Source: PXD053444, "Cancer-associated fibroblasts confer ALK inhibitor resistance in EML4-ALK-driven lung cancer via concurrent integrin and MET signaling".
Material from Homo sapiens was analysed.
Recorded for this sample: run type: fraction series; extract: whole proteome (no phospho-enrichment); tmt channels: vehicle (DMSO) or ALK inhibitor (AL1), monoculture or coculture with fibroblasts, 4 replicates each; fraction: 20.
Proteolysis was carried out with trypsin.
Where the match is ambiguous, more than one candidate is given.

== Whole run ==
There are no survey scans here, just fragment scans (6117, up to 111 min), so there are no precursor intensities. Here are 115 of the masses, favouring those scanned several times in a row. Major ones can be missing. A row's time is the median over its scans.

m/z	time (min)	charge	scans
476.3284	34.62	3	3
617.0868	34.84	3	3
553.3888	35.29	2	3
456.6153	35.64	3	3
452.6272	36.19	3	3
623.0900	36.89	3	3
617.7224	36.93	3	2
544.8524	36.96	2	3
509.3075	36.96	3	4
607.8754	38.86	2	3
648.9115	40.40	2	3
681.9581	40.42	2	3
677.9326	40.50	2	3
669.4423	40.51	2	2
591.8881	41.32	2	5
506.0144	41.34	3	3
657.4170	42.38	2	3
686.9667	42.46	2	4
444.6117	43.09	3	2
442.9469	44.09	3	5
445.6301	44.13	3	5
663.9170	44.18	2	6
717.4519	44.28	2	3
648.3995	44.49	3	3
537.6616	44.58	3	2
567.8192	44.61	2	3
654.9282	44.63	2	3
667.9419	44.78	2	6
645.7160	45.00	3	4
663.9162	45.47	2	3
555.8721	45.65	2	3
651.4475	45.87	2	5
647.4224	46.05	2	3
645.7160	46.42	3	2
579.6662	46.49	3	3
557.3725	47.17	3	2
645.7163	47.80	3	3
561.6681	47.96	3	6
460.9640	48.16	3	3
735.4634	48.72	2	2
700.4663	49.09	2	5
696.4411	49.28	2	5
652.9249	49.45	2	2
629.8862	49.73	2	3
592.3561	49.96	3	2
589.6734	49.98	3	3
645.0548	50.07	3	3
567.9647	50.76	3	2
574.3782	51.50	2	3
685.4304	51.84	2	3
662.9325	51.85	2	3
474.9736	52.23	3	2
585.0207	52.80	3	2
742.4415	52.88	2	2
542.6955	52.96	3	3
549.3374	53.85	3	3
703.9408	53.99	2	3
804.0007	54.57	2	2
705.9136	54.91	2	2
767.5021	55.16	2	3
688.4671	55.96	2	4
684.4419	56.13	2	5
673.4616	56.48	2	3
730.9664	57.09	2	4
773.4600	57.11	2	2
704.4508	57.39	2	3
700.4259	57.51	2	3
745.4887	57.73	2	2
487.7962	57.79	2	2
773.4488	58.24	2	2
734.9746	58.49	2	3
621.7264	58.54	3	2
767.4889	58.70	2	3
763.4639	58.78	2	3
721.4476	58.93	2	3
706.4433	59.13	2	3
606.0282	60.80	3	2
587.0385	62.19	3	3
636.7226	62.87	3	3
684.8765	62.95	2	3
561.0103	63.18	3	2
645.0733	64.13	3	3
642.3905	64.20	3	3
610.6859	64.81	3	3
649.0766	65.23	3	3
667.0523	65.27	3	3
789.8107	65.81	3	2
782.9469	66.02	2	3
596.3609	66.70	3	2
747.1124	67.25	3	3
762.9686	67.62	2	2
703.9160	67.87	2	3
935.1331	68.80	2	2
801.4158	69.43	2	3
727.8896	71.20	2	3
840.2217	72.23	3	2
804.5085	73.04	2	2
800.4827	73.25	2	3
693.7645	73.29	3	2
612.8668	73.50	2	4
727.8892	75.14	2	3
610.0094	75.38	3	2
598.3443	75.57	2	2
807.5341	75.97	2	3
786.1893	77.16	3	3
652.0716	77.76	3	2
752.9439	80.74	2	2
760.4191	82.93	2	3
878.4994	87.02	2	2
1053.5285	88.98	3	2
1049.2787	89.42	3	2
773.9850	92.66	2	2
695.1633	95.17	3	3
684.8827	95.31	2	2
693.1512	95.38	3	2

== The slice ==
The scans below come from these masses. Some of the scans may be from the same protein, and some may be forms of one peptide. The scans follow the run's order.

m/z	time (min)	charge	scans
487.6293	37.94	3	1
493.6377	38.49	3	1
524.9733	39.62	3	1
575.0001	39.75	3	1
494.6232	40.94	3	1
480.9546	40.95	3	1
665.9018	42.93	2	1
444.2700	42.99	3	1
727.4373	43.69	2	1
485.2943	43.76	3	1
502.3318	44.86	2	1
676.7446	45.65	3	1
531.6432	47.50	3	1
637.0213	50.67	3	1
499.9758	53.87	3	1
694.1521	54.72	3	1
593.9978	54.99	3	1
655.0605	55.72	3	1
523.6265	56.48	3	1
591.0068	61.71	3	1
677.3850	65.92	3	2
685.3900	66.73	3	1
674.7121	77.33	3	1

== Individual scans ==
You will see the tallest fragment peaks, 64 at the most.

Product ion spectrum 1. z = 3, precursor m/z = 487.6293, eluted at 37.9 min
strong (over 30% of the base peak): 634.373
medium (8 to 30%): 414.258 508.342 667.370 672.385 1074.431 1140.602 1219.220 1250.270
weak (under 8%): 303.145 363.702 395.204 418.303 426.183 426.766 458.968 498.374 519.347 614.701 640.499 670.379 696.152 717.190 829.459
Ranking:
1) [TMTpro]-LTDYRGK[TMTpro] (prob. 0.85)
Source protein: Peroxiredoxin-4 (PRDX4, Q13162)
Peak assignments:
m/z 414.258: y4++
m/z 418.303: b1
m/z 508.342: y2
m/z 519.347: b2
m/z 634.373: b3

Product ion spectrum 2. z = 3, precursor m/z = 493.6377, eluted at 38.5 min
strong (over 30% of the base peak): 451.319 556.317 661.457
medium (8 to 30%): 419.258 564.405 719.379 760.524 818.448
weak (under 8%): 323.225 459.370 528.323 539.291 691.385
Ranking:
1) [TMTpro]-NHYVPLK[TMTpro] (prob. 0.99)
Source protein: Uveal autoantigen with coiled-coil domains and ankyrin repeats (UACA, Q9BZF9)
Peak assignments:
m/z 419.258: b1
m/z 451.319: y1
m/z 528.323: a2
m/z 539.291: b2-NH3
m/z 556.317: b2
m/z 564.405: y2
m/z 661.457: y3
m/z 691.385: a3
m/z 719.379: b3
m/z 760.524: y4
m/z 818.448: b4

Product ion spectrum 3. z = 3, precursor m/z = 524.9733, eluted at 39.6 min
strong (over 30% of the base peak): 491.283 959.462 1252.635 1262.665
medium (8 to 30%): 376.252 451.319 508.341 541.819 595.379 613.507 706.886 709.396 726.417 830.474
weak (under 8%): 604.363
Ranking:
1) [TMTpro]-ADLSRMSGK[TMTpro] (prob. 0.99)
Source protein: Serpin H1 (SERPINH1, P50454)
Peak assignments:
m/z 376.252: b1
m/z 451.319: y1
m/z 491.283: b2
m/z 508.341: y2
m/z 541.819: y7++
m/z 595.379: y3
m/z 604.363: b3
m/z 709.396: y4-NH3
m/z 726.417: y4
m/z 830.474: b5-NH3

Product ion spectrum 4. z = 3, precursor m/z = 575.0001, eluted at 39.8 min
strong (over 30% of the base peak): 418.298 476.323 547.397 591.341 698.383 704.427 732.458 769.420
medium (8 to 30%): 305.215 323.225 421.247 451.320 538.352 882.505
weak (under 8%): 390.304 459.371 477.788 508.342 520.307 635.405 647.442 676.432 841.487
Ranking:
1) [TMTpro]-NTALHLAC[Carbamidomethyl]SK[TMTpro] (prob. 0.99)
Source protein: Serine/threonine-protein phosphatase 6 regulatory ankyrin repeat subunit A (ANKRD28, O15084) (or a close relative)
Peak assignments:
m/z 305.215: intact tag
m/z 421.247: b5++
m/z 451.320: y1
m/z 477.788: b6++
m/z 520.307: b2
m/z 538.352: y2
m/z 591.341: b3
m/z 676.432: a4
m/z 698.383: y3
m/z 704.427: b4
m/z 769.420: y4
m/z 841.487: b5
m/z 882.505: y5

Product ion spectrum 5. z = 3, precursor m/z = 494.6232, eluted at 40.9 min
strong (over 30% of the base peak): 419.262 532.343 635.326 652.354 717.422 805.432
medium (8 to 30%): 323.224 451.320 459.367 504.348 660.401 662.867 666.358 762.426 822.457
Ranking:
1) [TMTpro]-NLQGISSFRR (prob. 0.80)
Source protein: Collagen alpha-2(VI) chain (COL6A2, P12110), if the peptide is right
Peak assignments:
m/z 419.262: b1
m/z 504.348: a2
m/z 532.343: b2
m/z 635.326: y5-NH3
m/z 652.354: y5
m/z 660.401: b3
m/z 717.422: b4
m/z 805.432: y7-NH3
m/z 822.457: y7

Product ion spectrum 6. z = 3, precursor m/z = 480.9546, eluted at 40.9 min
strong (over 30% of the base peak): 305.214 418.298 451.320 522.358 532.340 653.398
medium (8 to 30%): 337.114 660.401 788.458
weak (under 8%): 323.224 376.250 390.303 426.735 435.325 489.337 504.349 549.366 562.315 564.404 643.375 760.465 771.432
Ranking:
1) [TMTpro]-LNQQMAK[TMTpro] (prob. 0.99)
Source protein: Signal recognition particle subunit SRP54 (SRP54, P61011)
Peak assignments:
m/z 305.214: intact tag
m/z 390.303: a1
m/z 418.298: b1
m/z 451.320: y1
m/z 504.349: a2
m/z 522.358: y2
m/z 532.340: b2
m/z 643.375: b3-NH3
m/z 653.398: y3
m/z 660.401: b3
m/z 760.465: a4
m/z 771.432: b4-NH3
m/z 788.458: b4

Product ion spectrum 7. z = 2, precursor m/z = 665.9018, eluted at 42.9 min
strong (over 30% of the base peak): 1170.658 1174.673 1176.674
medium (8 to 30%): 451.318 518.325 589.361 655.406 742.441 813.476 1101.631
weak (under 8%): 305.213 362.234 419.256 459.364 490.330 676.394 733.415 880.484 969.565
Ranking:
1) [TMTpro]-GGVASGFK[TMTpro] (prob. 0.99)
Source protein: Gelsolin (GSN, P06396)
Peak assignments:
m/z 305.213: intact tag
m/z 362.234: b1
m/z 419.256: b2
m/z 451.318: y1
m/z 490.330: a3
m/z 518.325: b3
m/z 589.361: b4
m/z 655.406: y3
m/z 676.394: b5
m/z 733.415: b6
m/z 742.441: y4
m/z 813.476: y5
m/z 880.484: b7
m/z 969.565: y7

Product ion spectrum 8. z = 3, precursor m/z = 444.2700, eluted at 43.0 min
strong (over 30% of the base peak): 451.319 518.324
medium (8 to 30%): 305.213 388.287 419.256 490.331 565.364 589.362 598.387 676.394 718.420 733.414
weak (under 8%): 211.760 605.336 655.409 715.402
Same neutral mass as scan 7, in a different charge state and at about the same time. The peaks in common include scan 7's b2, b3, b4, b5, b6, y1 and y3.
Ranking:
1) [TMTpro]-GGVASGFK[TMTpro] (prob. 0.99)
Source protein: Gelsolin (GSN, P06396)
Peak assignments:
m/z 305.213: intact tag
m/z 419.256: b2
m/z 451.319: y1
m/z 490.331: a3
m/z 518.324: b3
m/z 589.362: b4
m/z 598.387: y2
m/z 655.409: y3
m/z 676.394: b5
m/z 715.402: b6-H2O
m/z 733.414: b6

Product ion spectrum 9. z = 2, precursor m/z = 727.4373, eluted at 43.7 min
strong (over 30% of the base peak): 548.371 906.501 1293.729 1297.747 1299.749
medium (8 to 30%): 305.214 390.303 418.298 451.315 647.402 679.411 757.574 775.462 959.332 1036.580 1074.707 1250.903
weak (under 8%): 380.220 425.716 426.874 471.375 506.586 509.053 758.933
Ranking:
1) [TMTpro]-ITQQMPK[TMTpro] (prob. 0.99)
Source protein: Vigilin (HDLBP, Q00341)
Peak assignments:
m/z 305.214: intact tag
m/z 390.303: a1
m/z 418.298: b1
m/z 451.315: y1
m/z 548.371: y2
m/z 647.402: b3
m/z 679.411: y3
m/z 775.462: b4
m/z 906.501: b5
m/z 1036.580: y6

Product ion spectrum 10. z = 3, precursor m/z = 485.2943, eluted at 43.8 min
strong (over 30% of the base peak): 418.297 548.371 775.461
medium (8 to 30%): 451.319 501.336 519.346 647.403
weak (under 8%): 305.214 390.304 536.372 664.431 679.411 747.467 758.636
The same neutral mass as scan 9, at another charge and at about the same time. Shared peaks include scan 9's b1, b3, b4, y1, y2 and y3.
Ranking:
1) [TMTpro]-ITQQMPK[TMTpro] (prob. 0.99)
Source protein: Vigilin (HDLBP, Q00341)
Peak assignments:
m/z 305.214: intact tag
m/z 390.304: a1
m/z 418.297: b1
m/z 451.319: y1
m/z 501.336: b2-H2O
m/z 519.346: b2
m/z 548.371: y2
m/z 647.403: b3
m/z 679.411: y3
m/z 747.467: a4
m/z 775.461: b4

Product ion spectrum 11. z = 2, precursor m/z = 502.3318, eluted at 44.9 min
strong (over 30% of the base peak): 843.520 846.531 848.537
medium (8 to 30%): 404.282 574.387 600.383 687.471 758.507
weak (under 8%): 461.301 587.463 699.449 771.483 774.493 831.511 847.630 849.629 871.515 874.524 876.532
Ranking:
1) [TMTpro]-VGLIAAR (prob. 0.90)
Source protein: Large ribosomal subunit protein uL2 (RPL8, P62917)
Peak assignments:
m/z 404.282: b1
m/z 461.301: b2
m/z 574.387: b3
m/z 600.383: y6
m/z 687.471: b4
m/z 758.507: b5

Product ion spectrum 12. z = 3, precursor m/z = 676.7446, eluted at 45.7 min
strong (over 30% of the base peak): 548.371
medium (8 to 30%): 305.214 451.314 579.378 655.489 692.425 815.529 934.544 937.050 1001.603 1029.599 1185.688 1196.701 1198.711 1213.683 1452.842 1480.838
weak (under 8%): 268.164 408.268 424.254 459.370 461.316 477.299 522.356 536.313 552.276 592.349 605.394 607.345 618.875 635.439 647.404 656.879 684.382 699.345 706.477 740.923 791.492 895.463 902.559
Ranking:
1) [TMTpro]-RPSLPSSPSPGLPK[TMTpro] (prob. 0.99)
Source protein: Transforming growth factor beta-1-induced transcript 1 protein (TGFB1I1, O43294)
Peak assignments:
m/z 268.164: int PGL
m/z 305.214: intact tag
m/z 408.268: y5++
m/z 451.314: y1
m/z 461.316: b1
m/z 548.371: y2
m/z 607.345: b9++
m/z 684.382: b11++
m/z 740.923: b12++
m/z 815.529: y5
m/z 902.559: y6
m/z 1001.603: a7
m/z 1029.599: b7
m/z 1185.688: a9
m/z 1213.683: b9
m/z 1452.842: y12-H2O
m/z 1480.838: b12

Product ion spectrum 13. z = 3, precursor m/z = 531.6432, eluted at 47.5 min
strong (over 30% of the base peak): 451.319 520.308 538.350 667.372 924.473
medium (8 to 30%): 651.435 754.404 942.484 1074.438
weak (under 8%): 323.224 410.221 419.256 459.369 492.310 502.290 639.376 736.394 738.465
Ranking:
1) [TMTpro]-GSAFSTSISK[TMTpro] (prob. 0.99)
Source protein: Phenylalanine--tRNA ligase alpha subunit (FARSA, Q9Y285)
Peak assignments:
m/z 451.319: y1
m/z 492.310: a3
m/z 502.290: b3-H2O
m/z 520.308: b3
m/z 538.350: y2
m/z 639.376: a4
m/z 651.435: y3
m/z 667.372: b4
m/z 736.394: b5-H2O
m/z 738.465: y4
m/z 754.404: b5
m/z 924.473: b7-H2O
m/z 942.484: b7

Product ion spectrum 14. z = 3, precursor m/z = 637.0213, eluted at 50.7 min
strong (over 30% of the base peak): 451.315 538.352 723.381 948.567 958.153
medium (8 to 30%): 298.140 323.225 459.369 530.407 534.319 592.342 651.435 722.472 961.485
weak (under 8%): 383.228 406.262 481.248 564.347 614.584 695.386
Ranking:
1) [TMTpro]-TWMHTPEALSK[TMTpro] (prob. 0.99)
Source protein: PTB domain-containing engulfment adapter protein 1 (GULP1, Q9UBP9)
Peak assignments:
m/z 298.140: int PEA
m/z 406.262: b1
m/z 451.315: y1
m/z 481.248: b5++
m/z 538.352: y2
m/z 564.347: a2
m/z 592.342: b2
m/z 651.435: y3
m/z 695.386: a3
m/z 722.472: y4
m/z 723.381: b3
m/z 948.567: y6
m/z 961.485: b5

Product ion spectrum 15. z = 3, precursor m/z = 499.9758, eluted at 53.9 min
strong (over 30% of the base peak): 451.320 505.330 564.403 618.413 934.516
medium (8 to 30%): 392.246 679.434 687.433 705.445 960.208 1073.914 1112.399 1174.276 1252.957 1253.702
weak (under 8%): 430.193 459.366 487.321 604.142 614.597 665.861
Ranking:
1) [TMTpro]-SLLSNDLK[TMTpro] (prob. 0.99)
Source protein: Gamma-interferon-inducible protein 16 (IFI16, Q16666) (or a close relative)
Peak assignments:
m/z 392.246: b1
m/z 430.193: int LSND
m/z 451.320: y1
m/z 487.321: b2-H2O
m/z 505.330: b2
m/z 564.403: y2
m/z 618.413: b3
m/z 679.434: y3
m/z 687.433: b4-H2O
m/z 705.445: b4
m/z 934.516: b6

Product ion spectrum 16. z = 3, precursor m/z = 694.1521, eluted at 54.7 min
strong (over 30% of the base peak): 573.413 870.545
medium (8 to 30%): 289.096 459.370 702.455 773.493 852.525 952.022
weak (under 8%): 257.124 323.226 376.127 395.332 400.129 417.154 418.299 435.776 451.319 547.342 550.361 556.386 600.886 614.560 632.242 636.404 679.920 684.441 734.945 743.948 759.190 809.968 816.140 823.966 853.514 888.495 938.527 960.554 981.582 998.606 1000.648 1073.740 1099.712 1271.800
Ranking: no reliable match

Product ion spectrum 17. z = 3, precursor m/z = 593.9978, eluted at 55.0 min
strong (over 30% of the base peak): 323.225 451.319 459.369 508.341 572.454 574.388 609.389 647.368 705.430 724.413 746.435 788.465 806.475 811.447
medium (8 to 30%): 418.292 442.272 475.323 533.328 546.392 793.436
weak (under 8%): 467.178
Ranking:
1) [TMTpro]-LGVMTYSDTGK[TMTpro] (prob. 0.99)
Source protein: ATP-dependent zinc metalloprotease YME1L1 (YME1L1, Q96TA2)
Peak assignments:
m/z 451.319: y1
m/z 467.178: int TYSD
m/z 475.323: b2
m/z 508.341: y2
m/z 546.392: a3
m/z 574.388: b3
m/z 609.389: y3
m/z 705.430: b4
m/z 724.413: y4
m/z 788.465: b5-H2O
m/z 793.436: y5-H2O
m/z 806.475: b5
m/z 811.447: y5

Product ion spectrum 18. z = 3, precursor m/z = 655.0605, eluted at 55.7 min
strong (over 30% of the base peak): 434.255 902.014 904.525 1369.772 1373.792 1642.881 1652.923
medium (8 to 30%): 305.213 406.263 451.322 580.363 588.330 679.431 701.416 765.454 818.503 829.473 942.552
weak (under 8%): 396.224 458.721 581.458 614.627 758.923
Ranking:
1) [TMTpro]-EPGLQIWRVEK[TMTpro] (prob. 0.99)
Source protein: Gelsolin (GSN, P06396)
Peak assignments:
m/z 305.213: intact tag
m/z 396.224: int PGLQ
m/z 406.263: a1
m/z 434.255: b1
m/z 451.322: y1
m/z 580.363: y2
m/z 588.330: b3
m/z 679.431: y3
m/z 701.416: b4
m/z 765.454: y10++
m/z 818.503: y4-NH3
m/z 829.473: b5
m/z 942.552: b6

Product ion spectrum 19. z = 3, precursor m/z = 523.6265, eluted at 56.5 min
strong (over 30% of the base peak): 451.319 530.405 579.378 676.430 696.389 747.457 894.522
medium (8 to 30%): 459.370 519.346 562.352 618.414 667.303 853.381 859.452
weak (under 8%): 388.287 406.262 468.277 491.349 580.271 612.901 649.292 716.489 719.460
Ranking:
1) [TMTpro]-YLDYMQK[TMTpro] (prob. 0.99)
Source protein: Serine beta-lactamase-like protein LACTB, mitochondrial (LACTB, P83111)
Peak assignments:
m/z 451.319: y1
m/z 468.277: b1
m/z 562.352: y2-NH3
m/z 579.378: y2
m/z 696.389: b3
m/z 859.452: b4

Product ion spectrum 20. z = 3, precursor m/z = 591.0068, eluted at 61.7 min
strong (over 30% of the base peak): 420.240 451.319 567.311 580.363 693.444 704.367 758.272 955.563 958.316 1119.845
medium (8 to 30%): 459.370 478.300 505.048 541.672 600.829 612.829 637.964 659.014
Ranking:
1) [TMTpro]-DFHINFLEK[TMTpro] (prob. 0.90)
Source protein: Alanine aminotransferase 2 (GPT2, Q8TD30)
Peak assignments:
m/z 420.240: b1
m/z 451.319: y1
m/z 567.311: b2
m/z 580.363: y2
m/z 693.444: y3
m/z 704.367: b3

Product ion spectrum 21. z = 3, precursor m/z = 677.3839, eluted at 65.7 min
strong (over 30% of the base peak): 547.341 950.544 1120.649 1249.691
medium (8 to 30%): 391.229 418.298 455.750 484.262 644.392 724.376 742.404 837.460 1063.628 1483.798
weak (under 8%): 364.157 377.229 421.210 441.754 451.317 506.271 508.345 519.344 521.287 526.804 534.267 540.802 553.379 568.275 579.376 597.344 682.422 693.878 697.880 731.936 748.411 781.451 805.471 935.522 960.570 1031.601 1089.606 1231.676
Ranking:
1) [TMTpro]-LEPHEGLLLRFPYAA (prob. 0.99)
Source protein: Amino acid transporter heavy chain SLC3A2 (SLC3A2, P08195)
Peak assignments:
m/z 391.229: b4++
m/z 418.298: b1
m/z 421.210: y4
m/z 455.750: b5++
m/z 484.262: b6++
m/z 519.344: a2
m/z 534.267: int PHEGL
m/z 540.802: b7++
m/z 547.341: b2
m/z 568.275: y5
m/z 597.344: b8++
m/z 644.392: b3
m/z 693.878: y12++
m/z 724.376: y6
m/z 731.936: b10++
m/z 742.404: y13++
m/z 781.451: b4
m/z 805.471: b11++
m/z 837.460: y7
m/z 935.522: b13++
m/z 950.544: y8
m/z 1063.628: y9
m/z 1120.649: y10
m/z 1231.676: y11-H2O
m/z 1249.691: y11
m/z 1483.798: y13

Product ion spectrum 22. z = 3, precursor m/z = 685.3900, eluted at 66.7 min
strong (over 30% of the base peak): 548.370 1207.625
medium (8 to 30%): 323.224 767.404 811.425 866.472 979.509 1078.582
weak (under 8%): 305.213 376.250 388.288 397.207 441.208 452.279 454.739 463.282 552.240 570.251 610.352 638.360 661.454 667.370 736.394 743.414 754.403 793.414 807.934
Ranking:
1) [TMTpro]-ASFGSGPAVEWIPK[TMTpro] (prob. 0.99)
Source protein: A disintegrin and metalloproteinase with thrombospondin motifs 1 (ADAMTS1, Q9UHI8)
Peak assignments:
m/z 305.213: intact tag
m/z 376.250: b1
m/z 397.207: int PAVE
m/z 463.282: b2
m/z 548.370: y2
m/z 610.352: b3
m/z 661.454: y3
m/z 667.370: b4
m/z 736.394: b5-H2O
m/z 754.403: b5
m/z 793.414: b6-H2O
m/z 811.425: b6
m/z 979.509: b8
m/z 1078.582: b9
m/z 1207.625: b10

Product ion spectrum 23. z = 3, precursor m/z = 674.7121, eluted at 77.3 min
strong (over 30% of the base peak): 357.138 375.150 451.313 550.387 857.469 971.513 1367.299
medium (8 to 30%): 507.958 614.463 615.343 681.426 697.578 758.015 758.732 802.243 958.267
Ranking:
1) [TMTpro]-FYLENLEQMVK[TMTpro] (prob. 0.99)
Source protein: Nucleolar complex protein 3 homolog (NOC3L, Q8WTT2)
Peak assignments:
m/z 451.313: y1
m/z 550.387: y2
m/z 615.343: b2
m/z 681.426: y3
m/z 857.469: b4
m/z 971.513: b5

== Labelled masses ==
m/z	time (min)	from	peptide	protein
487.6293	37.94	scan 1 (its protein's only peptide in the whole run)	[TMTpro]-LTDYRGK[TMTpro]	PRDX4 (rests on one peptide)
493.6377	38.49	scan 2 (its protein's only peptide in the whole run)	[TMTpro]-NHYVPLK[TMTpro]	UACA (rests on one peptide)
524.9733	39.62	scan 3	[TMTpro]-ADLSRMSGK[TMTpro]	SERPINH1
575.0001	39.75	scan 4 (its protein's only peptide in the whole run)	[TMTpro]-NTALHLAC[Carbamidomethyl]SK[TMTpro]	ANKRD28 (or a close relative) (rests on one peptide)
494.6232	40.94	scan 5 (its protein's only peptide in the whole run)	[TMTpro]-NLQGISSFRR (uncertain)	COL6A2, if the peptide is right (rests on one peptide)
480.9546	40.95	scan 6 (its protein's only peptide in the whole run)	[TMTpro]-LNQQMAK[TMTpro]	SRP54 (rests on one peptide)
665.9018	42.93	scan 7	[TMTpro]-GGVASGFK[TMTpro]	GSN
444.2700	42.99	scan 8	[TMTpro]-GGVASGFK[TMTpro]	GSN
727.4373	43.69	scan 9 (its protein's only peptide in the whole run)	[TMTpro]-ITQQMPK[TMTpro]	HDLBP (rests on one peptide)
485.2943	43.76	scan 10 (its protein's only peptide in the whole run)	[TMTpro]-ITQQMPK[TMTpro]	HDLBP (rests on one peptide)
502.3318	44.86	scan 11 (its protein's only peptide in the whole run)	[TMTpro]-VGLIAAR	RPL8 (rests on one peptide)
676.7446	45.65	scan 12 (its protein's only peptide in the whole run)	[TMTpro]-RPSLPSSPSPGLPK[TMTpro]	TGFB1I1 (rests on one peptide)
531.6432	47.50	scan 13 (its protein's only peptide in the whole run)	[TMTpro]-GSAFSTSISK[TMTpro]	FARSA (rests on one peptide)
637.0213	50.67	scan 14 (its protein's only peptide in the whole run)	[TMTpro]-TWMHTPEALSK[TMTpro]	GULP1 (rests on one peptide)
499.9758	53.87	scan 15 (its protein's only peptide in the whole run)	[TMTpro]-SLLSNDLK[TMTpro]	IFI16 (or a close relative) (rests on one peptide)
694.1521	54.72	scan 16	unlabelled	-
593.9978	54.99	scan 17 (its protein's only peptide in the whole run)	[TMTpro]-LGVMTYSDTGK[TMTpro]	YME1L1 (rests on one peptide)
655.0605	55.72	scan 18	[TMTpro]-EPGLQIWRVEK[TMTpro]	GSN
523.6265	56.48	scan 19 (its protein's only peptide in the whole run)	[TMTpro]-YLDYMQK[TMTpro]	LACTB (rests on one peptide)
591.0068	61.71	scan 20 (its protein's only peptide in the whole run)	[TMTpro]-DFHINFLEK[TMTpro]	GPT2 (rests on one peptide)
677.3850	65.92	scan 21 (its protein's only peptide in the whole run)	[TMTpro]-LEPHEGLLLRFPYAA	SLC3A2 (rests on one peptide)
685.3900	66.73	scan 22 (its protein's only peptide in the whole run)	[TMTpro]-ASFGSGPAVEWIPK[TMTpro]	ADAMTS1 (rests on one peptide)
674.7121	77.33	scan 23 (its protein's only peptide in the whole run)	[TMTpro]-FYLENLEQMVK[TMTpro]	NOC3L (rests on one peptide)

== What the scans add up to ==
- Scans 7, 8 and 18: 2 peptides of Gelsolin (GSN, P06396). These scans cover residues 65-75 and 170-177 of its 782 residues.